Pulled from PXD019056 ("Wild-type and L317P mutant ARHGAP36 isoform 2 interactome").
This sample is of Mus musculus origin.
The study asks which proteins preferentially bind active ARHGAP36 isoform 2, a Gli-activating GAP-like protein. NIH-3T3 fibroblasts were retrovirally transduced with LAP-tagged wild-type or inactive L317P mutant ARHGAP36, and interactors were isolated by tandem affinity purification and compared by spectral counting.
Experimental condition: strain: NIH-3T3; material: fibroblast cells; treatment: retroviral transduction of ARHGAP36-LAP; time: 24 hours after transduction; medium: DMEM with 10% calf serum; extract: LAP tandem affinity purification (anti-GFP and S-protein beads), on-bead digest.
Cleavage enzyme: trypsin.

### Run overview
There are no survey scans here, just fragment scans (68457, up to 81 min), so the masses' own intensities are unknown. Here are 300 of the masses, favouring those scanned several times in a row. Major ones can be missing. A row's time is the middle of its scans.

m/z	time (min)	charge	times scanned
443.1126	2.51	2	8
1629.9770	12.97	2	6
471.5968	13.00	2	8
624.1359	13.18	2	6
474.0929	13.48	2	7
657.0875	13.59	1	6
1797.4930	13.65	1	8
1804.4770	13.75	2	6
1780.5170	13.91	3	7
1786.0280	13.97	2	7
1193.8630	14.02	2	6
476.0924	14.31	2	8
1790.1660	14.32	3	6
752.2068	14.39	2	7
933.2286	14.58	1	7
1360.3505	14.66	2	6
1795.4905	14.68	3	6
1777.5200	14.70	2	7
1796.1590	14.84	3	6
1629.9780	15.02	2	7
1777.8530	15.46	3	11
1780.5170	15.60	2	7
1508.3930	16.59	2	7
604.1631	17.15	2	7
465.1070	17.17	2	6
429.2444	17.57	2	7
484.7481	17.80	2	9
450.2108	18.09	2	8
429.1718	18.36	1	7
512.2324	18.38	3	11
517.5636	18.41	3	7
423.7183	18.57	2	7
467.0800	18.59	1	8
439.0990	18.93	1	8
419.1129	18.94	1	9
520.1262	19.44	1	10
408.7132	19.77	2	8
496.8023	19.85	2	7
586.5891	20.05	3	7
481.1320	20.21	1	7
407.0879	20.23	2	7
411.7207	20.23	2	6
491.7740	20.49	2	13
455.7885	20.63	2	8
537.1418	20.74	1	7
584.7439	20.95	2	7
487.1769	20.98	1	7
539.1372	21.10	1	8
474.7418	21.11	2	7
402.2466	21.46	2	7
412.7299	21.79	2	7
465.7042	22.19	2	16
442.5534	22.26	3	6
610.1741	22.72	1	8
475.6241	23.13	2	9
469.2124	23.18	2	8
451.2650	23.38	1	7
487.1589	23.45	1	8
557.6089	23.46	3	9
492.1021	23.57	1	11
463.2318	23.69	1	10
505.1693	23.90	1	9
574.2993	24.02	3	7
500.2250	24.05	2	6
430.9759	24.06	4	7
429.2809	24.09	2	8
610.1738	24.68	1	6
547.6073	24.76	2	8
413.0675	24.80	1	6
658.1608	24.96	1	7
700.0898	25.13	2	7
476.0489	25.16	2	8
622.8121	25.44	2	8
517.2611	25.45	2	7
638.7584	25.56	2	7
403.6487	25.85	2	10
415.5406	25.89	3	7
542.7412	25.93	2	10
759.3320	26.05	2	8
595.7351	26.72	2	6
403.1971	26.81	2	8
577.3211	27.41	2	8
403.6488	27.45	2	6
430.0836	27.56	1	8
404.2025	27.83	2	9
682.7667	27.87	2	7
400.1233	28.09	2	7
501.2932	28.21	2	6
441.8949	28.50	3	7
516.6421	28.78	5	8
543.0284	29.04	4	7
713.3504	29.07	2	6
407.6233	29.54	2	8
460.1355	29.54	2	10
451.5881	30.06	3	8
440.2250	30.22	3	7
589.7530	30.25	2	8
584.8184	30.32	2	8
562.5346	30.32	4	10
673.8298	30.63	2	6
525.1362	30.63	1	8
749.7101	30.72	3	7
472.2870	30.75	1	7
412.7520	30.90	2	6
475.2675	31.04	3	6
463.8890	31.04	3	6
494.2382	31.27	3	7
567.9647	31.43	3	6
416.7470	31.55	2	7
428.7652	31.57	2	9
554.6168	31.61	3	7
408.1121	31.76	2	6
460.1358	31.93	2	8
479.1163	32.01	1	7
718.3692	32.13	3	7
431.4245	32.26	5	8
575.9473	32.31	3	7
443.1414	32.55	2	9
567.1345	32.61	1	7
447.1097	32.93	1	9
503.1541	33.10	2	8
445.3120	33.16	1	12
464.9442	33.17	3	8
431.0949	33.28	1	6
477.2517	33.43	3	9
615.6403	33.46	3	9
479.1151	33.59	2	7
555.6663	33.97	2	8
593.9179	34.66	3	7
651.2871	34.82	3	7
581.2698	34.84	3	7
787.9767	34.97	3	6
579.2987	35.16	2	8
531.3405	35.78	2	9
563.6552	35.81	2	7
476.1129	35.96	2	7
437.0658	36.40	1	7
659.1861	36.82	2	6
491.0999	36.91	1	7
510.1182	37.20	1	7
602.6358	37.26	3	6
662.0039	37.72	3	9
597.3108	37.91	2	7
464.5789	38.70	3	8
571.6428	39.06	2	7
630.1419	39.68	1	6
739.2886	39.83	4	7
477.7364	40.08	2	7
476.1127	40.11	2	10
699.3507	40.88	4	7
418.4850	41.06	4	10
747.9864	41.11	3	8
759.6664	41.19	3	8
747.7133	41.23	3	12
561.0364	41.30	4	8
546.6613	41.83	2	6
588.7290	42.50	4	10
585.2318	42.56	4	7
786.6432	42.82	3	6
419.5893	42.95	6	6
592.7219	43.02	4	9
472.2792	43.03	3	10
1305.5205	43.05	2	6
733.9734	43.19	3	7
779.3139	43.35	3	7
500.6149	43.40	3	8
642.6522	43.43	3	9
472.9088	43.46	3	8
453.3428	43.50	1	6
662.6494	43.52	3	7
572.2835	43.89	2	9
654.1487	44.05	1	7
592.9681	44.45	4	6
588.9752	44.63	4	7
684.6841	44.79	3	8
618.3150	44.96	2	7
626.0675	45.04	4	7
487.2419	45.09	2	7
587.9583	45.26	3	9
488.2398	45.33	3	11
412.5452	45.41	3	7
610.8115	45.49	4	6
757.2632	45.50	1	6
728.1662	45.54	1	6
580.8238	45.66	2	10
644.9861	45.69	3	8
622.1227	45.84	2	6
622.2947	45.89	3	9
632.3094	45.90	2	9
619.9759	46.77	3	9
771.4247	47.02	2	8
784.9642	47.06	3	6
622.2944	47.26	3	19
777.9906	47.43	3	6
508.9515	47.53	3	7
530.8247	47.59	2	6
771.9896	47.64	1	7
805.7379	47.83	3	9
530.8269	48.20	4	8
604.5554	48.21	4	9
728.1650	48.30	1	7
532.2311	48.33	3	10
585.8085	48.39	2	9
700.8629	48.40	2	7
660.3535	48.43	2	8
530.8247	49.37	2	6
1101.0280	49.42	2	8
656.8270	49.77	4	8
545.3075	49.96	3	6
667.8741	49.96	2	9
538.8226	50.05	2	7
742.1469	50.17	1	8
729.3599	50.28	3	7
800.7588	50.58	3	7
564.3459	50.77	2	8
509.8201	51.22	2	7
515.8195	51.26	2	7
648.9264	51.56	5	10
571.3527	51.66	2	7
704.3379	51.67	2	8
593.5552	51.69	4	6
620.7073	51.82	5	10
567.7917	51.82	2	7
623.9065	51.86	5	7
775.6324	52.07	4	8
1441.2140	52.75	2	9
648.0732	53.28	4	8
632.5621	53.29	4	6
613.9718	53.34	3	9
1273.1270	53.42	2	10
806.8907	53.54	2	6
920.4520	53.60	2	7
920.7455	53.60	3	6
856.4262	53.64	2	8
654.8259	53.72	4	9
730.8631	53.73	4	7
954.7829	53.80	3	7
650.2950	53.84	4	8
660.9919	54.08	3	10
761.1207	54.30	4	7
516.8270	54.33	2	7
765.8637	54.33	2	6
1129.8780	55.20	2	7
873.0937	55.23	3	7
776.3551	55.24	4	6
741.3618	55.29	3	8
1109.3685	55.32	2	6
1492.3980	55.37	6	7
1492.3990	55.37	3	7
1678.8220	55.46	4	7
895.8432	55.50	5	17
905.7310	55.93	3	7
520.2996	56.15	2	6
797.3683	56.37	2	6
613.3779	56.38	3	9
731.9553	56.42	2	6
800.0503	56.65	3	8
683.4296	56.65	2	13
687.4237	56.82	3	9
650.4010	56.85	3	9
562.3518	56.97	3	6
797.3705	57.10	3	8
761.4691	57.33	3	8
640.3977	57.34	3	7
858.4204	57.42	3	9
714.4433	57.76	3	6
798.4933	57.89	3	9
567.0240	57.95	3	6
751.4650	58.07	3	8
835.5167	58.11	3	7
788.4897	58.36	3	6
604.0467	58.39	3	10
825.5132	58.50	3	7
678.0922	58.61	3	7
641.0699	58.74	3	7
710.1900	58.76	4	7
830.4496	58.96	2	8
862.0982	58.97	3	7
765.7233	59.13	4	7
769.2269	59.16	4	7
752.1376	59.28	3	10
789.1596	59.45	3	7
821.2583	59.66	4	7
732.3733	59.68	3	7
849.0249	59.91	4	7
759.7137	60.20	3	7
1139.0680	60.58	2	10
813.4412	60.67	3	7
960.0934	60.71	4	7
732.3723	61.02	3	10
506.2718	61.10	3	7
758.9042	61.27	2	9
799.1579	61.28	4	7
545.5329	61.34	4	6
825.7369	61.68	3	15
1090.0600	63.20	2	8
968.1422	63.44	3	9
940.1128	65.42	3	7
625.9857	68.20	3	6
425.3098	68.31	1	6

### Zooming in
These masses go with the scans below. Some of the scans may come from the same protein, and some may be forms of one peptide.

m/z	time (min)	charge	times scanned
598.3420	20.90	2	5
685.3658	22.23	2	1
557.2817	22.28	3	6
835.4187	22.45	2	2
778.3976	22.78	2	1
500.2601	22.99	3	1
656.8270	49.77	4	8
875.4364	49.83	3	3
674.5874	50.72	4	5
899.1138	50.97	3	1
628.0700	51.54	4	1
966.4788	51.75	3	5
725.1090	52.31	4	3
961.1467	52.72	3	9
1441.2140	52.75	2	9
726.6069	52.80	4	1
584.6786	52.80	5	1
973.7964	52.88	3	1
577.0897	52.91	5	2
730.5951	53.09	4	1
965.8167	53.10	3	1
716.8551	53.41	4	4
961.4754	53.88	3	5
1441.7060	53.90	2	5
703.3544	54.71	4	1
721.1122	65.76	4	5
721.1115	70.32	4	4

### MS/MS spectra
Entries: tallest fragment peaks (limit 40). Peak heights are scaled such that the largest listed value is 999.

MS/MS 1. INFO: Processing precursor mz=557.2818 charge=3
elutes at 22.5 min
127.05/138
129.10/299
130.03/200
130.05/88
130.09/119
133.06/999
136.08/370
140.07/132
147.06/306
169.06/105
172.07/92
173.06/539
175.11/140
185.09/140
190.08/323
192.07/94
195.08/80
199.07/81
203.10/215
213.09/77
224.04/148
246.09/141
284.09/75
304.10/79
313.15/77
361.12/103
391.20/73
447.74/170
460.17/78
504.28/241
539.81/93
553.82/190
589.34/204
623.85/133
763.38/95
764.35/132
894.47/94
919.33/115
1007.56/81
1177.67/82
Top candidate: TTQANKHIIVAC(+71.04)EGN
Probability: 99%
Lower-ranked matches: none close
Matched peaks: [(133.06, "y1 +N"), (190.08, "y2 +G"), (203.10, "b2 +TT"), (391.20, "b7++"), (894.47, "b8 +I"), (447.74, "b8++"), (1007.56, "b9 +I"), (504.28, "b9++"), (553.82, "b10++ +V"), (1177.67, "b11 +A"), (589.34, "b11++"), (172.07, "y2-H2O"), (173.06, "y2-NH3"), (185.09, "b2-H2O"), (313.15, "b3-H2O"), (763.38, "b7-H2O"), (175.11, "a2"), (246.09, "int AC(+71.04)"), (304.10, "int C(+71.04)E"), (361.12, "int C(+71.04)EG")]

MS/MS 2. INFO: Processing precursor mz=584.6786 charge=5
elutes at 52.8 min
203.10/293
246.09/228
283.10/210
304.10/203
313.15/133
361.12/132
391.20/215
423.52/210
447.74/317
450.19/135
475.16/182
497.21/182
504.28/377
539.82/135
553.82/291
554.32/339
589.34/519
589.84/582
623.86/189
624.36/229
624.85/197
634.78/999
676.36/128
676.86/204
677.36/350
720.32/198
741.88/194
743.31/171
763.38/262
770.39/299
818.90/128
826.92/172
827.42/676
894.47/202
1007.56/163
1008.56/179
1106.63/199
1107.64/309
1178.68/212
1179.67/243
Top candidate: TTQANKHIIVAC(+71.04)EGNPYVPVHFDASV and a calcium ion in place of two protons (+37.947 Da), position not fixed by the fragments
Probability: 40%
Lower-ranked matches: none close
Matched peaks: [(634.78, "y11++"), (720.32, "y13++ +GN"), (203.10, "b2 +TT"), (391.20, "b7++"), (894.47, "b8 +I"), (447.74, "b8++"), (1007.56, "b9 +I"), (504.28, "b9++"), (1106.63, "b10 +V"), (553.82, "b10++"), (589.34, "b11++ +A"), (676.36, "b12++ +C(+71.04)"), (313.15, "b3-H2O"), (763.38, "b7-H2O"), (246.09, "int AC(+71.04)"), (304.10, "int C(+71.04)E"), (361.12, "int C(+71.04)EG"), (475.16, "int C(+71.04)EGN"), (554.32, "b10++ M+1"), (589.84, "b11++ M+1"), (676.86, "b12++ M+1"), (1008.56, "b9 M+1")]

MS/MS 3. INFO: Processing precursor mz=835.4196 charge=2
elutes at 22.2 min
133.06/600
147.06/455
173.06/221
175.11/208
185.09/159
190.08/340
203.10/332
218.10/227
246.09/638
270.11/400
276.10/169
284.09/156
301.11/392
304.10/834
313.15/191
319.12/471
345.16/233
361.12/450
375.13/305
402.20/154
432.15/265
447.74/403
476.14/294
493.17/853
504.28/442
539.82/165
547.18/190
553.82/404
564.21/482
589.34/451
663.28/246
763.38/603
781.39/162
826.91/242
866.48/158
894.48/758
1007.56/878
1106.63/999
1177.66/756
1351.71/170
The same neutral mass as scan 1, in a different charge state and at about the same time. Shared peaks include scan 1's b8++, b9, b9++, b10++, b11, b11++, y1 and y2.
Top candidate: TTQANKHIIVAC(+71.04)EGN
Probability: 99%
Lower-ranked matches: none close
Matched peaks: [(133.06, "y1 +N"), (190.08, "y2 +G"), (319.12, "y3 +E"), (493.17, "y4 +C(+71.04)"), (564.21, "y5 +A"), (663.28, "y6 +V"), (203.10, "b2 +TT"), (402.20, "b4 +QA"), (781.39, "b7 +NKH"), (894.48, "b8 +I"), (447.74, "b8++"), (1007.56, "b9 +I"), (504.28, "b9++"), (1106.63, "b10 +V"), (553.82, "b10++"), (1177.66, "b11 +A"), (589.34, "b11++"), (1351.71, "b12 +C(+71.04)"), (173.06, "y2-NH3"), (301.11, "y3-H2O"), (476.14, "y4-NH3"), (547.18, "y5-NH3"), (185.09, "b2-H2O"), (313.15, "b3-H2O"), (763.38, "b7-H2O"), (175.11, "a2"), (866.48, "a8"), (826.91, "p-NH3++"), (218.10, "int AC(+71.04)-CO"), (246.09, "int AC(+71.04)"), (276.10, "int C(+71.04)E-CO"), (304.10, "int C(+71.04)E"), (345.16, "int VAC(+71.04)"), (361.12, "int C(+71.04)EG"), (375.13, "int AC(+71.04)E"), (432.15, "int AC(+71.04)EG")]

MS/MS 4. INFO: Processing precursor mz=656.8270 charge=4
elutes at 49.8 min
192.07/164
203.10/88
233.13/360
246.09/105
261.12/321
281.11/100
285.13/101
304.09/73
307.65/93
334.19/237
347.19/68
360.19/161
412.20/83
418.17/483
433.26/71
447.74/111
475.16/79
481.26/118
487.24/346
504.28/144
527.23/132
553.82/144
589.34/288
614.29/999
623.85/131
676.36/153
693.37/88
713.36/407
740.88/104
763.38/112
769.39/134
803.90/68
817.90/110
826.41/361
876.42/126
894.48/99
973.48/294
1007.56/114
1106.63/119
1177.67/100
Relative to scan 3, the neutral mass is about 954.45 Da heavier. The peaks in common include that scan's b8, b8++, b9, b9++, b10, b10++, b11 and b11++.
Top candidate: TTQANKHIIVAC(+71.04)EGNPYVPVHFD
Probability: 99%
Lower-ranked matches: none close
Matched peaks: [(281.11, "y2 +FD"), (418.17, "y3 +H"), (614.29, "y5 +PV"), (307.65, "y5++"), (713.36, "y6 +V"), (876.42, "y7 +Y"), (973.48, "y8 +P"), (487.24, "y8++"), (203.10, "b2 +TT"), (894.48, "b8"), (447.74, "b8++"), (1007.56, "b9 +I"), (504.28, "b9++"), (1106.63, "b10 +V"), (553.82, "b10++"), (1177.67, "b11 +A"), (589.34, "b11++"), (676.36, "b12++ +C(+71.04)"), (740.88, "b13++ +E"), (769.39, "b14++ +G"), (826.41, "b15++ +N"), (763.38, "b7-H2O"), (817.90, "b15-NH3++"), (233.13, "int PY-CO"), (246.09, "int AC(+71.04)"), (261.12, "int PY"), (285.13, "int HF"), (304.09, "int C(+71.04)E"), (334.19, "int PVH"), (360.19, "int PYV"), (433.26, "int VPVH"), (475.16, "int C(+71.04)EGN"), (481.26, "int PVHF"), (693.37, "int PYVPVH")]

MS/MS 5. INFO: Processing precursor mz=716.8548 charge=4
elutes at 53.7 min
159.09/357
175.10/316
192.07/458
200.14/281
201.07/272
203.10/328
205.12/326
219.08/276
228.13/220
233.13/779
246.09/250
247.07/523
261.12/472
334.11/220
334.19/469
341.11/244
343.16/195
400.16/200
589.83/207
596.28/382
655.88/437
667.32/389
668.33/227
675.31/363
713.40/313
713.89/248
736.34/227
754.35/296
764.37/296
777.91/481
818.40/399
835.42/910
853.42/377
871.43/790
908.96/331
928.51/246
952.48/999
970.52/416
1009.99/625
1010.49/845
Top candidate: TTQAN(-17.03)KHIIVAC(+71.04)EGNPYVPVHFDASV
Probability: 20%
Lower-ranked matches: TTQ(-17.03)ANKHIIVAC(+71.04)EGNPYVPVHFDASV - 15%; TTQANKHIIVAC(+71.04)EGN(-17.03)PYVPVHFDASV - 5%
Matched peaks (best match): [(205.12, "y2 +SV"), (675.31, "y6"), (871.43, "y8 +PV"), (203.10, "b2 +TT"), (764.37, "b7"), (853.42, "y8-H2O"), (952.48, "y9-H2O"), (175.10, "a2"), (334.19, "int PVH"), (400.16, "int HFD"), (596.28, "int PVHFD"), (667.32, "int PVHFDA")]

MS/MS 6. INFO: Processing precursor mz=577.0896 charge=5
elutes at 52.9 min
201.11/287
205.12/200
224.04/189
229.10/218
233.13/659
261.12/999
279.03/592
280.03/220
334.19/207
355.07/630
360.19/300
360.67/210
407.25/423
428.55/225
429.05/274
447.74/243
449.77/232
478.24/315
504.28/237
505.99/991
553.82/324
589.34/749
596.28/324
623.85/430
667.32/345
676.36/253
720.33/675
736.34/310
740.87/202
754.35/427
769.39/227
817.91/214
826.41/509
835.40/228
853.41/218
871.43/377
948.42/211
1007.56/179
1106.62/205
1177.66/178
Against scan 4, this peptide measures about 257.13 Da heavier. The peaks in common include that scan's b10, b10++, b11, b11++, b12++, b13++, b14++ and b15++. Moved by the same mass: scan 4's y5 to 871.43 (y8 here).
Top candidate: TTQANKHIIVAC(+71.04)EGNPYVPVHFDASV
Probability: 90%
Lower-ranked matches: none close
Matched peaks: [(205.12, "y2 +SV"), (871.43, "y8"), (447.74, "b8++"), (1007.56, "b9 +I"), (504.28, "b9++"), (1106.62, "b10 +V"), (553.82, "b10++"), (1177.66, "b11 +A"), (589.34, "b11++"), (676.36, "b12++ +C(+71.04)"), (740.87, "b13++ +E"), (769.39, "b14++ +G"), (826.41, "b15++ +N"), (853.41, "y8-H2O"), (817.91, "b15-NH3++"), (334.19, "int PVH"), (360.19, "int PYV"), (596.28, "int PVHFD"), (667.32, "int PVHFDA")]

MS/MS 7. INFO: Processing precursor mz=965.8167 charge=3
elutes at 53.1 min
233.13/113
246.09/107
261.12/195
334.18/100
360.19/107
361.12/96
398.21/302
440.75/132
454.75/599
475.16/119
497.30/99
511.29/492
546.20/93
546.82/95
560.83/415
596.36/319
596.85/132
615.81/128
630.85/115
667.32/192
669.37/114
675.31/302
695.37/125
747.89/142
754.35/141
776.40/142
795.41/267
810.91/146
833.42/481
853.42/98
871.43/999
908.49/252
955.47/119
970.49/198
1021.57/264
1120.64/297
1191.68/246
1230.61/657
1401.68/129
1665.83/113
Top candidate: TTQANK(+14.02)HIIVAC(+71.04)EGNPYVPVHFDASV
Probability: 35%
Lower-ranked matches: none close
Matched peaks: [(675.31, "y6"), (871.43, "y8 +PV"), (970.49, "y9 +V"), (1230.61, "y11 +PY"), (615.81, "y11++"), (1401.68, "y13 +GN"), (795.41, "b7"), (398.21, "b7++"), (908.49, "b8 +I"), (454.75, "b8++"), (1021.57, "b9 +I"), (511.29, "b9++"), (1120.64, "b10 +V"), (560.83, "b10++"), (1191.68, "b11 +A"), (747.89, "b13++ +C(+71.04)E"), (776.40, "b14++ +G"), (1665.83, "b15 +N"), (833.42, "b15++"), (853.42, "y8-H2O"), (233.13, "int PY-CO"), (246.09, "int AC(+71.04)"), (261.12, "int PY"), (334.18, "int PVH"), (360.19, "int PYV"), (361.12, "int C(+71.04)EG"), (475.16, "int C(+71.04)EGN"), (667.32, "int PVHFDA")]

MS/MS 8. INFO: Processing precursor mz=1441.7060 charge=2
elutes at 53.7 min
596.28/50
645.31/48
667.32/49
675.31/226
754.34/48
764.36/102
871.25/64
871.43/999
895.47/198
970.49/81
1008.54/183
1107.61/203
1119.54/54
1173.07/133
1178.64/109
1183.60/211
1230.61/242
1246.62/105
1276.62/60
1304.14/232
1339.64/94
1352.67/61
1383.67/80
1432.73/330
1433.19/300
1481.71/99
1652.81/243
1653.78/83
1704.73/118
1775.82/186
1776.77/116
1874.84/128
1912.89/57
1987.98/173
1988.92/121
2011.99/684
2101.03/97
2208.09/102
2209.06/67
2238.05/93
Compared with scan 6, the neutral mass is about 0.99 Da heavier. The peaks in common include that scan's y8. Shifted by that mass: that scan's b9 to 1008.54, b10 to 1107.61, b11 to 1178.64.
Top candidate: TTQAN(+0.98)KHIIVAC(+71.04)EGNPYVPVHFDASV
Probability: 90%
Lower-ranked matches: TTQ(+0.98)ANKHIIVAC(+71.04)EGNPYVPVHFDASV - 5%
Matched peaks (best match): [(675.31, "y6"), (871.43, "y8 +PV"), (970.49, "y9 +V"), (1230.61, "y11 +PY"), (1704.73, "y15"), (1775.82, "y16 +A"), (1874.84, "y17 +V"), (1987.98, "y18 +I"), (2101.03, "y19 +I"), (2238.05, "y20 +H"), (1119.54, "y20++"), (1183.60, "y21++ +K"), (1276.62, "y23++ +AN(+0.98)"), (645.31, "b6"), (895.47, "b8 +HI"), (1008.54, "b9 +I"), (1107.61, "b10 +V"), (1178.64, "b11 +A"), (1352.67, "b12 +C(+71.04)"), (1481.71, "b13 +E"), (1652.81, "b15 +GN"), (1912.89, "b17 +PY"), (2011.99, "b18 +V"), (2208.09, "b20 +PV"), (1173.07, "b21++ +H"), (1246.62, "b22++ +F"), (1304.14, "b23++ +D"), (1339.64, "b24++ +A"), (1383.67, "y13-H2O"), (764.36, "b7-H2O"), (1432.73, "p-H2O++"), (1433.19, "p-NH3++"), (596.28, "int PVHFD"), (667.32, "int PVHFDA")]

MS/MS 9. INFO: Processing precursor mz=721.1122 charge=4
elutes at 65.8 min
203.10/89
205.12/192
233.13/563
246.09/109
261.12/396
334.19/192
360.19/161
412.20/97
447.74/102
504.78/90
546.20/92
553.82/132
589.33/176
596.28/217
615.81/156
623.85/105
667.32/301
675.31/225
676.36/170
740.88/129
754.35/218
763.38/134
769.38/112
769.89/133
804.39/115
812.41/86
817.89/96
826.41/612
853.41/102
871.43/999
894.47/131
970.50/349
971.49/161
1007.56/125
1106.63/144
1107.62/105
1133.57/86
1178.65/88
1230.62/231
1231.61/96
Same neutral mass as scan 6, at another charge, but 13 min later. The peaks in common include scan 6's b10++, b11++, b12++, b13++, b14++, b15++, y2 and y8.
Top candidate: TTQANKHIIVAC(+71.04)EGNPYVPVHFDASV
Probability: 99%
Lower-ranked matches: none close
Matched peaks: [(205.12, "y2 +SV"), (675.31, "y6"), (871.43, "y8 +PV"), (970.50, "y9 +V"), (1133.57, "y10 +Y"), (1230.62, "y11 +P"), (615.81, "y11++"), (203.10, "b2 +TT"), (894.47, "b8"), (447.74, "b8++"), (1007.56, "b9 +I"), (1106.63, "b10 +V"), (553.82, "b10++"), (589.33, "b11++ +A"), (676.36, "b12++ +C(+71.04)"), (740.88, "b13++ +E"), (769.38, "b14++ +G"), (826.41, "b15++ +N"), (853.41, "y8-H2O"), (1231.61, "y22-H2O++"), (763.38, "b7-H2O"), (817.89, "b15-NH3++"), (233.13, "int PY-CO"), (246.09, "int AC(+71.04)"), (261.12, "int PY"), (334.19, "int PVH"), (360.19, "int PYV"), (596.28, "int PVHFD"), (667.32, "int PVHFDA"), (769.89, "b14++ M+1")]

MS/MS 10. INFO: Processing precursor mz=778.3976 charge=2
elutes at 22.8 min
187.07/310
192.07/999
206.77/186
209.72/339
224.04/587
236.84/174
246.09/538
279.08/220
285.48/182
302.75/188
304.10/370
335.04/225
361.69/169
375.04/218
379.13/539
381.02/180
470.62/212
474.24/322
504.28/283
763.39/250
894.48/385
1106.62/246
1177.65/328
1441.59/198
Relative to scan 1, this peptide measures about 114.04 Da lighter. The peaks in common include scan 1's b8, b9++ and b11.
Top candidate: TTQANKHIIVAC(+71.04)EG
Probability: 85%
Lower-ranked matches: none close
Matched peaks: [(379.13, "y3 +C(+71.04)EG"), (894.48, "b8"), (504.28, "b9++ +I"), (1106.62, "b10 +V"), (1177.65, "b11 +A"), (187.07, "y2-H2O"), (763.39, "b7-H2O")]

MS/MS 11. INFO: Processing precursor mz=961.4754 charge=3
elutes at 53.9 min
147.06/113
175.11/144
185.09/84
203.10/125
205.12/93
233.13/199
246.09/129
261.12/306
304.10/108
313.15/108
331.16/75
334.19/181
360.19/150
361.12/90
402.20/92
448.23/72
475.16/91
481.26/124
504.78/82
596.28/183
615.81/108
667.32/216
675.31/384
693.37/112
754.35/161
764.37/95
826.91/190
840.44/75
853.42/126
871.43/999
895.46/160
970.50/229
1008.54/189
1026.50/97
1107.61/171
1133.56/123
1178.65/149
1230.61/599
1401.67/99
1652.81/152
Same neutral mass as scan 8, at another charge and at about the same time. The peaks in common include scan 8's b9, b10, b11, b15, y6, y8, y9 and y11.
Top candidate: TTQAN(+0.98)KHIIVAC(+71.04)EGNPYVPVHFDASV
Probability: 85%
Lower-ranked matches: none close
Matched peaks: [(205.12, "y2 +SV"), (675.31, "y6"), (871.43, "y8 +PV"), (970.50, "y9 +V"), (1133.56, "y10 +Y"), (1230.61, "y11 +P"), (615.81, "y11++"), (1401.67, "y13 +GN"), (203.10, "b2 +TT"), (331.16, "b3 +Q"), (402.20, "b4 +A"), (895.46, "b8"), (448.23, "b8++"), (1008.54, "b9 +I"), (504.78, "b9++"), (1107.61, "b10 +V"), (1178.65, "b11 +A"), (1652.81, "b15"), (826.91, "b15++"), (853.42, "y8-H2O"), (185.09, "b2-H2O"), (313.15, "b3-H2O"), (764.37, "b7-H2O"), (175.11, "a2"), (233.13, "int PY-CO"), (246.09, "int AC(+71.04)"), (261.12, "int PY"), (304.10, "int C(+71.04)E"), (334.19, "int PVH"), (360.19, "int PYV"), (361.12, "int C(+71.04)EG"), (475.16, "int C(+71.04)EGN"), (481.26, "int PVHF"), (596.28, "int PVHFD"), (667.32, "int PVHFDA"), (693.37, "int PYVPVH")]

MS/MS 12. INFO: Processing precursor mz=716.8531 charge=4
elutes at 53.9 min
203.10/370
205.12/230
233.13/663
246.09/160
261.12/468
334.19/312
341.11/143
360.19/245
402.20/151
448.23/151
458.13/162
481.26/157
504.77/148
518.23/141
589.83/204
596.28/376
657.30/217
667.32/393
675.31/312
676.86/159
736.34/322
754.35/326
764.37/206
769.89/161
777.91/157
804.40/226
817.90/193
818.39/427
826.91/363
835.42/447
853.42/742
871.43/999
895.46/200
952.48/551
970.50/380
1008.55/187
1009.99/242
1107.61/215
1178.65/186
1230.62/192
Top candidate: TTQAN(-17.03)KHIIVAC(+71.04)EGNPYVPVHFDASV
Probability: 25%
Lower-ranked matches: TTQANKHIIVAC(+71.04)EGN(-17.03)PYVPVHFDASV - 5%
Matched peaks (best match): [(205.12, "y2 +SV"), (675.31, "y6"), (871.43, "y8 +PV"), (970.50, "y9 +V"), (1230.62, "y11 +PY"), (203.10, "b2 +TT"), (402.20, "b4 +QA"), (764.37, "b7 +N(-17.03)KH"), (817.90, "b15++"), (657.30, "y6-H2O"), (853.42, "y8-H2O"), (952.48, "y9-H2O"), (334.19, "int PVH"), (360.19, "int PYV"), (481.26, "int PVHF"), (596.28, "int PVHFD"), (667.32, "int PVHFDA")]

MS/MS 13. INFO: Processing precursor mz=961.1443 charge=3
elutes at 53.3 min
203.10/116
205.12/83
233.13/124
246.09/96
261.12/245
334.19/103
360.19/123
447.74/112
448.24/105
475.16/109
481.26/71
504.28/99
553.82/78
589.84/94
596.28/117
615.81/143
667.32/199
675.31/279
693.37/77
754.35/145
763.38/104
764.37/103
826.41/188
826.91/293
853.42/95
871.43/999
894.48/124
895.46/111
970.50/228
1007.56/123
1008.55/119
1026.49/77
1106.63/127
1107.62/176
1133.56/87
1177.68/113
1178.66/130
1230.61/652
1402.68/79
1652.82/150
Same neutral mass as scan 6, at another charge and at about the same time. Recurring here: that scan's b9, b9++, b10, b10++, b11, b15++, y2 and y8.
Top candidate: TTQANKHIIVAC(+71.04)EGNPYVPVHFDASV
Probability: 90%
Lower-ranked matches: none close
Matched peaks: [(205.12, "y2 +SV"), (675.31, "y6"), (871.43, "y8 +PV"), (970.50, "y9 +V"), (1133.56, "y10 +Y"), (1230.61, "y11 +P"), (615.81, "y11++"), (203.10, "b2 +TT"), (894.48, "b8"), (447.74, "b8++"), (1007.56, "b9 +I"), (504.28, "b9++"), (1106.63, "b10 +V"), (553.82, "b10++"), (1177.68, "b11 +A"), (826.41, "b15++"), (853.42, "y8-H2O"), (763.38, "b7-H2O"), (764.37, "b7-NH3"), (233.13, "int PY-CO"), (246.09, "int AC(+71.04)"), (261.12, "int PY"), (334.19, "int PVH"), (360.19, "int PYV"), (475.16, "int C(+71.04)EGN"), (481.26, "int PVHF"), (596.28, "int PVHFD"), (667.32, "int PVHFDA"), (693.37, "int PYVPVH"), (826.91, "b15++ M+1")]

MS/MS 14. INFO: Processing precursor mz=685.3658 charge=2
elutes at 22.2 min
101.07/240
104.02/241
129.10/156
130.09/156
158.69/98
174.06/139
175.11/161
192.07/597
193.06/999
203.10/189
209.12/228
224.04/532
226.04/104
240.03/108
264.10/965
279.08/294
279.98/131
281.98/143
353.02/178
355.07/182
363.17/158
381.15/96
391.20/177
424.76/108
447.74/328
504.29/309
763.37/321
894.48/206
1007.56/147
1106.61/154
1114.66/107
Against scan 10, the neutral mass is about 186.06 Da lighter. Recurring here: that scan's b8, b9++ and b10. Shifted by that mass: that scan's y3 to 193.06 (y1 here).
Top candidate: TTQANKHIIVAC(+71.04)
Probability: 99%
Lower-ranked matches: none close
Matched peaks: [(193.06, "y1 +C(+71.04)"), (264.10, "y2 +A"), (363.17, "y3 +V"), (203.10, "b2 +TT"), (391.20, "b7++"), (894.48, "b8 +I"), (447.74, "b8++"), (1007.56, "b9 +I"), (504.29, "b9++"), (1106.61, "b10 +V"), (763.37, "b7-H2O"), (175.11, "a2"), (101.07, "imm Q")]

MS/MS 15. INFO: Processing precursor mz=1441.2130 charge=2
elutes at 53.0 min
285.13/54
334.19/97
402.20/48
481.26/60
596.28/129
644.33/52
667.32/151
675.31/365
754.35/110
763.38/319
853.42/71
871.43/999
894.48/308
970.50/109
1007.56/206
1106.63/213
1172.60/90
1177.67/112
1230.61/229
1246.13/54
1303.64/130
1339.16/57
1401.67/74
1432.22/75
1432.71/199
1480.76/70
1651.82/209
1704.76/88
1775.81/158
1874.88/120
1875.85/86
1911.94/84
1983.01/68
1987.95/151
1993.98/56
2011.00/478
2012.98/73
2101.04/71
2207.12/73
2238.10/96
Same neutral mass as scan 6, at another charge and at about the same time. Shared peaks include that scan's b9, b10, b11 and y8.
Top candidate: TTQANKHIIVAC(+71.04)EGNPYVPVHFDASV
Probability: 99%
Lower-ranked matches: none close
Matched peaks: [(675.31, "y6"), (871.43, "y8 +PV"), (970.50, "y9 +V"), (1230.61, "y11 +PY"), (1401.67, "y13 +GN"), (1704.76, "y15 +C(+71.04)E"), (1775.81, "y16 +A"), (1874.88, "y17 +V"), (1987.95, "y18 +I"), (2101.04, "y19 +I"), (2238.10, "y20 +H"), (402.20, "b4"), (644.33, "b6 +NK"), (894.48, "b8 +HI"), (1007.56, "b9 +I"), (1106.63, "b10 +V"), (1177.67, "b11 +A"), (1480.76, "b13 +C(+71.04)E"), (1651.82, "b15 +GN"), (1911.94, "b17 +PY"), (2011.00, "b18 +V"), (2207.12, "b20 +PV"), (1172.60, "b21++ +H"), (1246.13, "b22++ +F"), (1303.64, "b23++ +D"), (1339.16, "b24++ +A"), (853.42, "y8-H2O"), (763.38, "b7-H2O"), (1993.98, "b18-NH3"), (1983.01, "a18"), (1432.22, "p-H2O++"), (1432.71, "p-NH3++"), (285.13, "int HF"), (334.19, "int PVH"), (481.26, "int PVHF"), (596.28, "int PVHFD"), (667.32, "int PVHFDA")]

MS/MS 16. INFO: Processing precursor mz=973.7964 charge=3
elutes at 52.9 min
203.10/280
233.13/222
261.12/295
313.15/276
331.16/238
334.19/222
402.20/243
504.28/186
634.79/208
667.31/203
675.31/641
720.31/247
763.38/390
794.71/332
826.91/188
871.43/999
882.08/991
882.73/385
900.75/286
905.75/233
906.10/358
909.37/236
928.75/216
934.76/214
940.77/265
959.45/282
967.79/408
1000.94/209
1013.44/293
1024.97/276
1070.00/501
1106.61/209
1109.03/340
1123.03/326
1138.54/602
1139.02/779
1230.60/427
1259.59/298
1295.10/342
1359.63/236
Top candidate: TTQANKHIIVAC(+71.04)EGNPYVPVHFDASV and a calcium ion in place of two protons (+37.947 Da), position not fixed by the fragments
Probability: 40%
Lower-ranked matches: none close
Matched peaks: [(675.31, "y6"), (871.43, "y8 +PV"), (1230.60, "y11 +PYV"), (1013.44, "y18++"), (1070.00, "y19++ +I"), (1138.54, "y20++ +H"), (1259.59, "y22++ +NK"), (1295.10, "y23++ +A"), (203.10, "b2 +TT"), (331.16, "b3 +Q"), (402.20, "b4 +A"), (504.28, "b9++"), (1106.61, "b10 +V"), (1024.97, "b18++"), (1123.03, "b20++ +PV"), (313.15, "b3-H2O"), (763.38, "b7-H2O"), (967.79, "p-H2O+++"), (233.13, "int PY-CO"), (261.12, "int PY"), (334.19, "int PVH")]

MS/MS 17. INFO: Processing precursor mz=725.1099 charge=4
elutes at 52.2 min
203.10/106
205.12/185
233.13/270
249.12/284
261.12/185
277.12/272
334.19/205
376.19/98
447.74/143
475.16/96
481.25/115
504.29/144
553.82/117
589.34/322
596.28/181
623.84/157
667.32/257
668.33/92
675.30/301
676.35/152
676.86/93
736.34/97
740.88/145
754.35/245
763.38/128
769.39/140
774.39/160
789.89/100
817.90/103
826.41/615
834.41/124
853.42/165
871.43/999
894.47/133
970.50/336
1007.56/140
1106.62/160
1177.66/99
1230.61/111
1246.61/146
Top candidate: TTQANKHIIVAC(+71.04)EGNP(+15.99)YVPVHFDASV
Probability: 40%
Lower-ranked matches: none close
Matched peaks: [(205.12, "y2 +SV"), (675.30, "y6"), (871.43, "y8 +PV"), (970.50, "y9 +V"), (1246.61, "y11 +P(+15.99)Y"), (203.10, "b2 +TT"), (894.47, "b8"), (447.74, "b8++"), (1007.56, "b9 +I"), (504.29, "b9++"), (1106.62, "b10 +V"), (553.82, "b10++"), (1177.66, "b11 +A"), (589.34, "b11++"), (740.88, "b13++ +C(+71.04)E"), (769.39, "b14++ +G"), (826.41, "b15++ +N"), (676.35, "b18+++ +P(+15.99)YV"), (853.42, "y8-H2O"), (763.38, "b7-H2O"), (817.90, "b15-NH3++"), (249.12, "int P(+15.99)Y-CO"), (277.12, "int P(+15.99)Y"), (334.19, "int PVH"), (376.19, "int P(+15.99)YV"), (475.16, "int C(+71.04)EGN"), (481.25, "int PVHF"), (596.28, "int PVHFD"), (667.32, "int PVHFDA")]

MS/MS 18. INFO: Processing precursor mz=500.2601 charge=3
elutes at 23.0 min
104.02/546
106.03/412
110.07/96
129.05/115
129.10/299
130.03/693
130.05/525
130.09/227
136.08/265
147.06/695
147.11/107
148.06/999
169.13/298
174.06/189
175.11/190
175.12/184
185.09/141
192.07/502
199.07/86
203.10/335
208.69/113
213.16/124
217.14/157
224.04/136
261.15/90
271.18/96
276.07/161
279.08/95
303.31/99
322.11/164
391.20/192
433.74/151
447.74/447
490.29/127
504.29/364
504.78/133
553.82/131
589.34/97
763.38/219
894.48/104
Compared with scan 10, this peptide measures about 57.02 Da lighter. Shared peaks include that scan's b8 and b9++. Moved by the same mass: scan 10's y3 to 322.11 (y2 here).
Top candidate: TTQANKHIIVAC(+71.04)E
Probability: 99%
Lower-ranked matches: none close
Matched peaks: [(148.06, "y1 +E"), (322.11, "y2 +C(+71.04)"), (203.10, "b2 +TT"), (391.20, "b7++"), (894.48, "b8 +I"), (447.74, "b8++"), (504.29, "b9++ +I"), (553.82, "b10++ +V"), (589.34, "b11++ +A"), (130.05, "y1-H2O"), (185.09, "b2-H2O"), (763.38, "b7-H2O"), (175.11, "a2"), (110.07, "imm H")]

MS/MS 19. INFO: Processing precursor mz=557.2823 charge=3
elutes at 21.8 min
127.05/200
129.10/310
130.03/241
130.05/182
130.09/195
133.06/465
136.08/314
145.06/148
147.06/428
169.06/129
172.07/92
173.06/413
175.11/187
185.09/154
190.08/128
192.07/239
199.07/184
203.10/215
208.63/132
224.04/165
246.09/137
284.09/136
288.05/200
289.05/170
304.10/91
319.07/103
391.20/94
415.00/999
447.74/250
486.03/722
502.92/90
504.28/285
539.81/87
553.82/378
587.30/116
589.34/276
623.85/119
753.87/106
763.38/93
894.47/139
Same neutral mass as scan 3, in a different charge state and at about the same time. Shared peaks include that scan's b2, b8, b8++, b9++, b10++, b11++, y1 and y2.
Top candidate: TTQANKHIIVAC(+71.04)EGN
Probability: 99%
Lower-ranked matches: none close
Matched peaks: [(133.06, "y1 +N"), (190.08, "y2 +G"), (203.10, "b2 +TT"), (391.20, "b7++"), (894.47, "b8 +I"), (447.74, "b8++"), (504.28, "b9++ +I"), (553.82, "b10++ +V"), (589.34, "b11++ +A"), (172.07, "y2-H2O"), (173.06, "y2-NH3"), (185.09, "b2-H2O"), (763.38, "b7-H2O"), (175.11, "a2")]

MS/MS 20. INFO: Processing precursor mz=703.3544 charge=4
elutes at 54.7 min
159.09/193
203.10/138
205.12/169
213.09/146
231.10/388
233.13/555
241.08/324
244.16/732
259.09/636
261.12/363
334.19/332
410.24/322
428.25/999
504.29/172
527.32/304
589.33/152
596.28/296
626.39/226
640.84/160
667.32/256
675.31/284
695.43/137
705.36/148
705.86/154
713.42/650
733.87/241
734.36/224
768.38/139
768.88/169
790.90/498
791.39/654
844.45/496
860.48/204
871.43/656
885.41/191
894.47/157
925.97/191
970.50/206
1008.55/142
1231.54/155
Compared with scan 13, this peptide measures about 71.02 Da lighter. Shared peaks include scan 13's b2, b8, b9++, y2, y6, y8 and y9. Moved by the same mass, divided by the ion's charge: that scan's b15++ to 790.90.
Top candidate: TTQANKHIIVACEGNPYVPVHFDASV
Probability: 90%
Lower-ranked matches: none close
Matched peaks: [(205.12, "y2 +SV"), (675.31, "y6"), (871.43, "y8 +PV"), (970.50, "y9 +V"), (203.10, "b2 +TT"), (894.47, "b8"), (504.29, "b9++ +I"), (589.33, "b11++ +VA"), (640.84, "b12++ +C"), (705.36, "b13++ +E"), (733.87, "b14++ +G"), (790.90, "b15++ +N"), (334.19, "int PVH"), (596.28, "int PVHFD"), (667.32, "int PVHFDA"), (705.86, "b13++ M+1"), (791.39, "b15++ M+1")]

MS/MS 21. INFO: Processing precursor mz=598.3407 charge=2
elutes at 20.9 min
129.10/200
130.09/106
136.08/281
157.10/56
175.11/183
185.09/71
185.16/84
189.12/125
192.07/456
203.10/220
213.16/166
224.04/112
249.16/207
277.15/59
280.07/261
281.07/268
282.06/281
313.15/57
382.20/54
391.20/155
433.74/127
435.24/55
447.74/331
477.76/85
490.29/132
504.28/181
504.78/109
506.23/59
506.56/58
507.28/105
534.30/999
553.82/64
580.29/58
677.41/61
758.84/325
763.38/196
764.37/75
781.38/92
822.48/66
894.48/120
Compared with scan 14, this peptide measures about 174.05 Da lighter. The peaks in common include scan 14's b2, b7++, b8, b8++ and b9++. Moved by the same mass: that scan's y3 to 189.12 (y2 here).
Top candidate: TTQANKHIIVA
Probability: 99%
Lower-ranked matches: none close
Matched peaks: [(189.12, "y2 +VA"), (203.10, "b2 +TT"), (781.38, "b7"), (391.20, "b7++"), (894.48, "b8 +I"), (447.74, "b8++"), (504.28, "b9++ +I"), (553.82, "b10++ +V"), (185.09, "b2-H2O"), (313.15, "b3-H2O"), (763.38, "b7-H2O"), (764.37, "b7-NH3"), (382.20, "b7-H2O++"), (175.11, "a2")]

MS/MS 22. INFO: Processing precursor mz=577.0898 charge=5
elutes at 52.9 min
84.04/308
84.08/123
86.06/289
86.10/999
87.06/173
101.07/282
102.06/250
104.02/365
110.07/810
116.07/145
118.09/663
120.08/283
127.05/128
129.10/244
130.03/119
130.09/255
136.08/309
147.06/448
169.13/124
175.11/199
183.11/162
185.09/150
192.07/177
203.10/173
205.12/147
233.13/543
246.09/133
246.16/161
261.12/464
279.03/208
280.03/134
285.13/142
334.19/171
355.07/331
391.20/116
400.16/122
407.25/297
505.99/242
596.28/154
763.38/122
Top candidate: TTQANKHIIVAC(+71.04)EGNPYVPVHFDASV
Probability: 60%
Lower-ranked matches: none close
Matched peaks: [(118.09, "y1 +V"), (205.12, "y2 +S"), (203.10, "b2 +TT"), (391.20, "b7++"), (185.09, "b2-H2O"), (763.38, "b7-H2O"), (175.11, "a2"), (334.19, "int PVH"), (400.16, "int HFD"), (596.28, "int PVHFD"), (84.04, "imm E-H2O"), (84.08, "imm K-NH3"), (86.10, "imm L/I"), (87.06, "imm N"), (101.07, "imm Q"), (102.06, "imm E"), (110.07, "imm H"), (120.08, "imm F"), (136.08, "imm Y")]

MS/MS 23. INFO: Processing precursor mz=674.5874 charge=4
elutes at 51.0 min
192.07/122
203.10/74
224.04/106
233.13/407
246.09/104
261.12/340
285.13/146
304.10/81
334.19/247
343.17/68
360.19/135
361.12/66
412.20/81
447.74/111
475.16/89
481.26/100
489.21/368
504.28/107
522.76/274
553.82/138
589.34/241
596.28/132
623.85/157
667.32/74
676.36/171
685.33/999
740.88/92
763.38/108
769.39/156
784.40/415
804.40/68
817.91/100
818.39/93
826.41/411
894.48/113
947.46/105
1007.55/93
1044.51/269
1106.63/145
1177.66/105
Relative to scan 4, this peptide measures about 71.04 Da heavier. Shared peaks include scan 4's b10, b10++, b11, b11++, b12++, b13++, b14++ and b15++. Moved by the same mass, divided by the ion's charge: that scan's y3 to 489.21 (y4 here), y5 to 685.33 (y6 here), y5++ to 343.17 (y6++ here), y6 to 784.40 (y7 here), y7 to 947.46 (y8 here).
Top candidate: TTQANKHIIVAC(+71.04)EGNPYVPVHFDA
Probability: 99%
Lower-ranked matches: none close
Matched peaks: [(489.21, "y4"), (685.33, "y6 +PV"), (343.17, "y6++"), (784.40, "y7 +V"), (947.46, "y8 +Y"), (1044.51, "y9 +P"), (522.76, "y9++"), (203.10, "b2 +TT"), (894.48, "b8"), (447.74, "b8++"), (1007.55, "b9 +I"), (504.28, "b9++"), (1106.63, "b10 +V"), (553.82, "b10++"), (1177.66, "b11 +A"), (589.34, "b11++"), (676.36, "b12++ +C(+71.04)"), (740.88, "b13++ +E"), (769.39, "b14++ +G"), (826.41, "b15++ +N"), (667.32, "y6-H2O"), (763.38, "b7-H2O"), (817.91, "b15-NH3++"), (233.13, "int PY-CO"), (246.09, "int AC(+71.04)"), (261.12, "int PY"), (285.13, "int HF"), (304.10, "int C(+71.04)E"), (334.19, "int PVH"), (360.19, "int PYV"), (361.12, "int C(+71.04)EG"), (475.16, "int C(+71.04)EGN"), (481.26, "int PVHF"), (596.28, "int PVHFD")]

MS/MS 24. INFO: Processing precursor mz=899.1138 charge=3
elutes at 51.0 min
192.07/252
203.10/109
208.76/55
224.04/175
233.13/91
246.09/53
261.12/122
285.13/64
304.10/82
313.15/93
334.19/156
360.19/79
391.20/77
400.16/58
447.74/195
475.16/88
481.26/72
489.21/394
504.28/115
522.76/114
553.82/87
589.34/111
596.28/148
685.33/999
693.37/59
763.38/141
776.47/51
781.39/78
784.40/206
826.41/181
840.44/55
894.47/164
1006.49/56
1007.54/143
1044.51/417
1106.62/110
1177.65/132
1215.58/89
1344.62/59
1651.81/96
Same neutral mass as scan 23, in a different charge state and at about the same time. Shared peaks include that scan's b11, b11++, b15++, y4, y6, y7, y9 and y9++.
Top candidate: TTQANKHIIVAC(+71.04)EGNPYVPVHFDA
Probability: 99%
Lower-ranked matches: none close
Matched peaks: [(489.21, "y4"), (685.33, "y6 +PV"), (784.40, "y7 +V"), (1044.51, "y9 +PY"), (522.76, "y9++"), (1215.58, "y11 +GN"), (1344.62, "y12 +E"), (203.10, "b2 +TT"), (781.39, "b7"), (391.20, "b7++"), (894.47, "b8 +I"), (447.74, "b8++"), (1007.54, "b9 +I"), (504.28, "b9++"), (1106.62, "b10 +V"), (553.82, "b10++"), (1177.65, "b11 +A"), (589.34, "b11++"), (1651.81, "b15"), (826.41, "b15++"), (313.15, "b3-H2O"), (763.38, "b7-H2O"), (233.13, "int PY-CO"), (246.09, "int AC(+71.04)"), (261.12, "int PY"), (285.13, "int HF"), (304.10, "int C(+71.04)E"), (334.19, "int PVH"), (360.19, "int PYV"), (400.16, "int HFD"), (475.16, "int C(+71.04)EGN"), (481.26, "int PVHF"), (596.28, "int PVHFD"), (693.37, "int PYVPVH")]

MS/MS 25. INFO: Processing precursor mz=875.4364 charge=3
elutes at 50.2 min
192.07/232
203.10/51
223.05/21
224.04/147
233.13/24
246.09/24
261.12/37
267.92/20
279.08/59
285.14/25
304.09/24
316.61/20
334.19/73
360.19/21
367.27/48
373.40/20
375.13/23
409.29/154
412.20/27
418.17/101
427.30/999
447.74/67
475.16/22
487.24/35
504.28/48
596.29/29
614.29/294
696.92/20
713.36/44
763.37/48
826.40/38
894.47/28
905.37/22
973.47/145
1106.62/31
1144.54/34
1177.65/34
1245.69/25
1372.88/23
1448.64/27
The same neutral mass as scan 4, in a different charge state and at about the same time. Recurring here: that scan's b10, b11, b15++, y3, y5, y6, y8 and y8++.
Top candidate: TTQANKHIIVAC(+71.04)EGNPYVPVHFD
Probability: 90%
Lower-ranked matches: none close
Matched peaks: [(418.17, "y3 +HFD"), (614.29, "y5 +PV"), (713.36, "y6 +V"), (973.47, "y8 +PY"), (487.24, "y8++"), (1144.54, "y10 +GN"), (203.10, "b2 +TT"), (894.47, "b8"), (447.74, "b8++"), (504.28, "b9++ +I"), (1106.62, "b10 +V"), (1177.65, "b11 +A"), (826.40, "b15++"), (596.29, "y5-H2O"), (763.37, "b7-H2O"), (334.19, "int PVH"), (360.19, "int PYV"), (375.13, "int AC(+71.04)E")]

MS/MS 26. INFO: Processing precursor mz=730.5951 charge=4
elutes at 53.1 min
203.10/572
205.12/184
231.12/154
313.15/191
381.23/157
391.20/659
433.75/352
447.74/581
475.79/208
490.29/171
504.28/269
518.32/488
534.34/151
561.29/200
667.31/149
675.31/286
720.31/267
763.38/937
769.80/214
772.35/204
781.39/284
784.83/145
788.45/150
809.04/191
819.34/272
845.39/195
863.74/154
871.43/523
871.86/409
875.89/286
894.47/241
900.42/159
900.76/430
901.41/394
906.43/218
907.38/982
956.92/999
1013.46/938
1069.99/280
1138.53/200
Relative to scan 9, the neutral mass is about 37.93 Da heavier. Shared peaks include that scan's b2, b8, b8++, y2, y6 and y8. Shifted by that mass, divided by the ion's charge: that scan's b15++ to 845.39.
Top candidate: TTQANKHIIVAC(+71.04)EGNPYVPVHFDASV + a calcium ion in place of two protons (+37.947 Da) (site open)
Probability: 90%
Lower-ranked matches: none close
Matched peaks: [(205.12, "y2 +SV"), (675.31, "y6"), (871.43, "y8 +PV"), (784.83, "y14++"), (871.86, "y15++ +C(+71.04)"), (907.38, "y16++ +A"), (956.92, "y17++ +V"), (1013.46, "y18++ +I"), (1069.99, "y19++ +I"), (1138.53, "y20++ +H"), (863.74, "y23+++ +ANK"), (906.43, "y24+++ +Q"), (203.10, "b2 +TT"), (781.39, "b7"), (391.20, "b7++"), (894.47, "b8 +I"), (447.74, "b8++"), (504.28, "b9++ +I"), (845.39, "b15++"), (313.15, "b3-H2O"), (763.38, "b7-H2O"), (667.31, "int PVHFDA")]

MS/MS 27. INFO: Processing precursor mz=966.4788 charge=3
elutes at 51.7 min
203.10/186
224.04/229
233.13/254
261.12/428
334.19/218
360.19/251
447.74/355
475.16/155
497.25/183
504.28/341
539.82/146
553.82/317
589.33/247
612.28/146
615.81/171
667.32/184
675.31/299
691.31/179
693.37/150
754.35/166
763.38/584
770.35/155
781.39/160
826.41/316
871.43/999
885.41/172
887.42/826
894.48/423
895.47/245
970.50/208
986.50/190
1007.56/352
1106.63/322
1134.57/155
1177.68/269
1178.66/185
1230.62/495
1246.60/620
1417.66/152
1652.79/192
Top candidate: TTQANKHIIVAC(+71.04)EGNP(+15.99)YVPVHFDASV
Probability: 25%
Lower-ranked matches: TTQANKHIIVAC(+71.04)EGNPYVP(+15.99)VHFDASV - 5%
Matched peaks (best match): [(675.31, "y6"), (871.43, "y8 +PV"), (970.50, "y9 +V"), (1246.60, "y11 +P(+15.99)Y"), (1417.66, "y13 +GN"), (203.10, "b2 +TT"), (781.39, "b7"), (894.48, "b8 +I"), (447.74, "b8++"), (1007.56, "b9 +I"), (504.28, "b9++"), (1106.63, "b10 +V"), (553.82, "b10++"), (1177.68, "b11 +A"), (589.33, "b11++"), (826.41, "b15++"), (763.38, "b7-H2O"), (334.19, "int PVH"), (360.19, "int YVP"), (475.16, "int C(+71.04)EGN"), (667.32, "int PVHFDA")]

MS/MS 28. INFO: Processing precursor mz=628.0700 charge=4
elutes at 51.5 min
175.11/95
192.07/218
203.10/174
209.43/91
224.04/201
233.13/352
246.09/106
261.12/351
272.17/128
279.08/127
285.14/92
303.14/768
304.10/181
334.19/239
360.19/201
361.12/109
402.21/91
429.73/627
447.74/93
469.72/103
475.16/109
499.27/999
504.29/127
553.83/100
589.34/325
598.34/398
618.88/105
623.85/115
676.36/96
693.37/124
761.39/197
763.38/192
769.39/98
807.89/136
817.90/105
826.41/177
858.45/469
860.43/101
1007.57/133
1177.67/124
Against scan 4, the neutral mass is about 115.03 Da lighter. Recurring here: scan 4's b9, b9++, b10++, b11, b11++, b12++, b14++ and b15++. Shifted by that mass: that scan's y3 to 303.14 (y2 here), y5 to 499.27 (y4 here), y6 to 598.34 (y5 here), y7 to 761.39 (y6 here), y8 to 858.45 (y7 here).
Top candidate: TTQANKHIIVAC(+71.04)EGNPYVPVHF
Probability: 99%
Lower-ranked matches: none close
Matched peaks: [(303.14, "y2 +HF"), (499.27, "y4 +PV"), (598.34, "y5 +V"), (761.39, "y6 +Y"), (858.45, "y7 +P"), (429.73, "y7++"), (203.10, "b2 +TT"), (447.74, "b8++"), (1007.57, "b9 +I"), (504.29, "b9++"), (553.83, "b10++ +V"), (1177.67, "b11 +A"), (589.34, "b11++"), (676.36, "b12++ +C(+71.04)"), (769.39, "b14++ +EG"), (826.41, "b15++ +N"), (285.14, "y2-H2O"), (763.38, "b7-H2O"), (817.90, "b15-NH3++"), (175.11, "a2"), (233.13, "int PY-CO"), (246.09, "int AC(+71.04)"), (261.12, "int PY"), (304.10, "int C(+71.04)E"), (334.19, "int PVH"), (360.19, "int PYV")]

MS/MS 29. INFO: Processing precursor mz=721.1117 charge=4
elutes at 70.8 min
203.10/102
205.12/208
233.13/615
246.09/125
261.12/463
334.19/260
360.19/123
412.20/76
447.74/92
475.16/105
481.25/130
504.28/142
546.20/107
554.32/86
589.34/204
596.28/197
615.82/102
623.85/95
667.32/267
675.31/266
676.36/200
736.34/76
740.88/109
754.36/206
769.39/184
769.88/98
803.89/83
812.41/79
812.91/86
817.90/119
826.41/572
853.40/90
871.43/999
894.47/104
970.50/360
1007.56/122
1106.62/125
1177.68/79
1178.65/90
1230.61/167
Same precursor as scan 9, but 5 min later. Recurring here: that scan's b14++, b15++, y2, y6, y8, y9, y11 and y11++.
Top candidate: TTQANKHIIVAC(+71.04)EGNPYVPVHFDASV
Probability: 99%
Lower-ranked matches: none close
Matched peaks: [(205.12, "y2 +SV"), (675.31, "y6"), (871.43, "y8 +PV"), (970.50, "y9 +V"), (1230.61, "y11 +PY"), (615.82, "y11++"), (203.10, "b2 +TT"), (894.47, "b8"), (447.74, "b8++"), (1007.56, "b9 +I"), (504.28, "b9++"), (1106.62, "b10 +V"), (1177.68, "b11 +A"), (589.34, "b11++"), (676.36, "b12++ +C(+71.04)"), (740.88, "b13++ +E"), (769.39, "b14++ +G"), (826.41, "b15++ +N"), (817.90, "b15-NH3++"), (233.13, "int PY-CO"), (246.09, "int AC(+71.04)"), (261.12, "int PY"), (334.19, "int PVH"), (360.19, "int PYV"), (475.16, "int C(+71.04)EGN"), (481.25, "int PVHF"), (596.28, "int PVHFD"), (667.32, "int PVHFDA")]

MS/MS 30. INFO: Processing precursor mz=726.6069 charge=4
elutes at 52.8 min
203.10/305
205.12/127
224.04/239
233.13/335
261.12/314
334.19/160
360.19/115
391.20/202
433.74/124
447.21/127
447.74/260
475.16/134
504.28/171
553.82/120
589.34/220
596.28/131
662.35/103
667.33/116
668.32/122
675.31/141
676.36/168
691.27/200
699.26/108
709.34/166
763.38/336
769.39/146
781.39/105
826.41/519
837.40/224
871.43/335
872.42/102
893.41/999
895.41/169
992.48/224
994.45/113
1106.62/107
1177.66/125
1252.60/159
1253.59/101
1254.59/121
Top candidate: TTQANKHIIVAC(+71.04)EGNPYVPVHFDASV plus a sodium ion in place of a proton (+21.982 Da), site not determined
Probability: 40%
Lower-ranked matches: none close
Matched peaks: [(205.12, "y2 +SV"), (893.41, "y8"), (447.21, "y8++"), (992.48, "y9 +V"), (1252.60, "y11 +PY"), (203.10, "b2 +TT"), (781.39, "b7"), (391.20, "b7++"), (447.74, "b8++ +I"), (504.28, "b9++ +I"), (1106.62, "b10 +V"), (553.82, "b10++"), (1177.66, "b11 +A"), (589.34, "b11++"), (676.36, "b12++ +C(+71.04)"), (769.39, "b14++ +EG"), (826.41, "b15++ +N"), (675.31, "y12-NH3++"), (763.38, "b7-H2O"), (233.13, "int PY-CO"), (261.12, "int PY"), (334.19, "int PVH"), (360.19, "int PYV"), (475.16, "int C(+71.04)EGN")]

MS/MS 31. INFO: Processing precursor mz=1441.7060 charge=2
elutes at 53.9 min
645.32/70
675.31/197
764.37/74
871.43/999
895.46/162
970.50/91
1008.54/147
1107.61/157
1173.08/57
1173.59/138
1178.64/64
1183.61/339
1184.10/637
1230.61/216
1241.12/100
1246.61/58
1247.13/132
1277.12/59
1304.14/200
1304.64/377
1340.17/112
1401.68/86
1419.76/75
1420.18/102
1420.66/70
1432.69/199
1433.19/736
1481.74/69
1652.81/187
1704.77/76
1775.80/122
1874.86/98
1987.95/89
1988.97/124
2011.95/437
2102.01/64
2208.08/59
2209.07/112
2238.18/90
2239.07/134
Same precursor as scan 8 and at about the same time. Recurring here: that scan's y6, y8, y9, y11, y16, y17, y18 and y21++.
Top candidate: TTQAN(+0.98)KHIIVAC(+71.04)EGNPYVPVHFDASV
Probability: 75%
Lower-ranked matches: TTQ(+0.98)ANKHIIVAC(+71.04)EGNPYVPVHFDASV - 15%
Matched peaks (best match): [(675.31, "y6"), (871.43, "y8 +PV"), (970.50, "y9 +V"), (1230.61, "y11 +PY"), (1401.68, "y13 +GN"), (1704.77, "y15 +C(+71.04)E"), (1775.80, "y16 +A"), (1874.86, "y17 +V"), (1987.95, "y18 +I"), (1183.61, "y21++ +KHI"), (1241.12, "y22++ +N(+0.98)"), (645.32, "b6"), (895.46, "b8 +HI"), (1008.54, "b9 +I"), (1107.61, "b10 +V"), (1178.64, "b11 +A"), (1481.74, "b13 +C(+71.04)E"), (1652.81, "b15 +GN"), (2011.95, "b18 +PYV"), (2208.08, "b20 +PV"), (1173.08, "b21++ +H"), (1246.61, "b22++ +F"), (1304.14, "b23++ +D"), (764.37, "b7-H2O"), (1432.69, "p-H2O++"), (1433.19, "p-NH3++"), (1304.64, "b23++ M+1"), (2209.07, "b20 M+1")]

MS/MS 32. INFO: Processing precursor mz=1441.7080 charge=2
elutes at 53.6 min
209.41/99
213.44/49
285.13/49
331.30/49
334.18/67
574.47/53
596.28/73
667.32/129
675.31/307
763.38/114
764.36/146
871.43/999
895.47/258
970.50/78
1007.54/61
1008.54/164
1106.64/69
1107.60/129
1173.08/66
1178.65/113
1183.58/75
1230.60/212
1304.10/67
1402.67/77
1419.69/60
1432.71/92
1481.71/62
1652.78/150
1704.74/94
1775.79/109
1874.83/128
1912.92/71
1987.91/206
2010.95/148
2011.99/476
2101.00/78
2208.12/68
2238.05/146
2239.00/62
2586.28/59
The same neutral mass as scan 11, in a different charge state and at about the same time. Shared peaks include scan 11's b9, b10, b11, b15, y6, y8, y9 and y11.
Top candidate: TTQAN(+0.98)KHIIVAC(+71.04)EGNPYVPVHFDASV
Probability: 60%
Lower-ranked matches: TTQ(+0.98)ANKHIIVAC(+71.04)EGNPYVPVHFDASV - 25%
Matched peaks (best match): [(675.31, "y6"), (871.43, "y8 +PV"), (970.50, "y9 +V"), (1230.60, "y11 +PY"), (1704.74, "y15"), (1775.79, "y16 +A"), (2101.00, "y19 +IIV"), (1183.58, "y21++ +KH"), (895.47, "b8"), (1008.54, "b9 +I"), (1107.60, "b10 +V"), (1178.65, "b11 +A"), (1652.78, "b15"), (1912.92, "b17 +PY"), (2011.99, "b18 +V"), (2208.12, "b20 +PV"), (1173.08, "b21++ +H"), (764.36, "b7-H2O"), (1432.71, "p-H2O++"), (285.13, "int HF"), (334.18, "int PVH"), (596.28, "int PVHFD"), (667.32, "int PVHFDA")]

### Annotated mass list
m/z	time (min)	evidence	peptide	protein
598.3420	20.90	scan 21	TTQANKHIIVA	RNASE1 of Bos taurus, a contaminant
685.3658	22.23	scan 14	TTQANKHIIVAC(+71.04)	RNASE1 of Bos taurus, a contaminant
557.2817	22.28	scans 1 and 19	TTQANKHIIVAC(+71.04)EGN	RNASE1 of Bos taurus, a contaminant
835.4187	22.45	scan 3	TTQANKHIIVAC(+71.04)EGN	RNASE1 of Bos taurus, a contaminant
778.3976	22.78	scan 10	TTQANKHIIVAC(+71.04)EG	RNASE1 of Bos taurus, a contaminant
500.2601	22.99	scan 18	TTQANKHIIVAC(+71.04)E	RNASE1 of Bos taurus, a contaminant
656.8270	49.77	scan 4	TTQANKHIIVAC(+71.04)EGNPYVPVHFD	RNASE1 of Bos taurus, a contaminant
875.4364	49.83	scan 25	TTQANKHIIVAC(+71.04)EGNPYVPVHFD	RNASE1 of Bos taurus, a contaminant
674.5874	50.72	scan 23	TTQANKHIIVAC(+71.04)EGNPYVPVHFDA	RNASE1 of Bos taurus, a contaminant
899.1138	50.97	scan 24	TTQANKHIIVAC(+71.04)EGNPYVPVHFDA	RNASE1 of Bos taurus, a contaminant
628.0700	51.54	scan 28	TTQANKHIIVAC(+71.04)EGNPYVPVHF	RNASE1 of Bos taurus, a contaminant
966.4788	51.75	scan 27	TTQANKHIIVAC(+71.04)EGNP(+15.99)YVPVHFDASV (only a guess)	RNASE1 of Bos taurus, a contaminant, if the peptide is right
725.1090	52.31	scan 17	TTQANKHIIVAC(+71.04)EGNP(+15.99)YVPVHFDASV (only a guess)	RNASE1 of Bos taurus, a contaminant, if the peptide is right
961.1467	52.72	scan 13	TTQANKHIIVAC(+71.04)EGNPYVPVHFDASV	RNASE1 of Bos taurus, a contaminant
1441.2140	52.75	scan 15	TTQANKHIIVAC(+71.04)EGNPYVPVHFDASV	RNASE1 of Bos taurus, a contaminant
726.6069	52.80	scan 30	TTQANKHIIVAC(+71.04)EGNPYVPVHFDASV with a sodium ion in place of a proton (+21.982 Da); the site is not settled (only a guess)	RNASE1 of Bos taurus, a contaminant, if the peptide is right
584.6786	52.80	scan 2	TTQANKHIIVAC(+71.04)EGNPYVPVHFDASV with a calcium ion in place of two protons (+37.947 Da) (unlocalised) (only a guess)	RNASE1 of Bos taurus, a contaminant, if the peptide is right
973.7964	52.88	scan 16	TTQANKHIIVAC(+71.04)EGNPYVPVHFDASV with a calcium ion in place of two protons (+37.947 Da); the site is not settled (only a guess)	RNASE1 of Bos taurus, a contaminant, if the peptide is right
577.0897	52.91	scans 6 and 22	TTQANKHIIVAC(+71.04)EGNPYVPVHFDASV	RNASE1 of Bos taurus, a contaminant
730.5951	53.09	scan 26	TTQANKHIIVAC(+71.04)EGNPYVPVHFDASV + a calcium ion in place of two protons (+37.947 Da) (site open)	RNASE1 of Bos taurus, a contaminant
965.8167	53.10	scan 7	TTQANK(+14.02)HIIVAC(+71.04)EGNPYVPVHFDASV (only a guess)	RNASE1 of Bos taurus, a contaminant, if the peptide is right
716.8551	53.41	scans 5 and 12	TTQAN(-17.03)KHIIVAC(+71.04)EGNPYVPVHFDASV (only a guess)	RNASE1 of Bos taurus, a contaminant, if the peptide is right
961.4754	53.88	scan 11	TTQAN(+0.98)KHIIVAC(+71.04)EGNPYVPVHFDASV	RNASE1 of Bos taurus, a contaminant
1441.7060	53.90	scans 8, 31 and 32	TTQAN(+0.98)KHIIVAC(+71.04)EGNPYVPVHFDASV (site uncertain)	RNASE1 of Bos taurus, a contaminant
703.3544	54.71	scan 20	TTQANKHIIVACEGNPYVPVHFDASV	RNASE1 of Bos taurus, a contaminant
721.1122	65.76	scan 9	TTQANKHIIVAC(+71.04)EGNPYVPVHFDASV	RNASE1 of Bos taurus, a contaminant
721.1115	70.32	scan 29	TTQANKHIIVAC(+71.04)EGNPYVPVHFDASV	RNASE1 of Bos taurus, a contaminant

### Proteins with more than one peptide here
- Scans 1, 3, 4, 6, 8, 9, 10, 11, 13, 14, 15, 18, 19, 20, 21, 23, 24, 25, 26, 28, 29, 31 and 32: 9 peptides of Ribonuclease pancreatic (RNASE1, P61823, Bos taurus), a common contaminant. These scans cover residues 125-150 of its 150 residues. Scans 2, 5, 7, 12, 16, 17, 22, 27 and 30 may belong here too.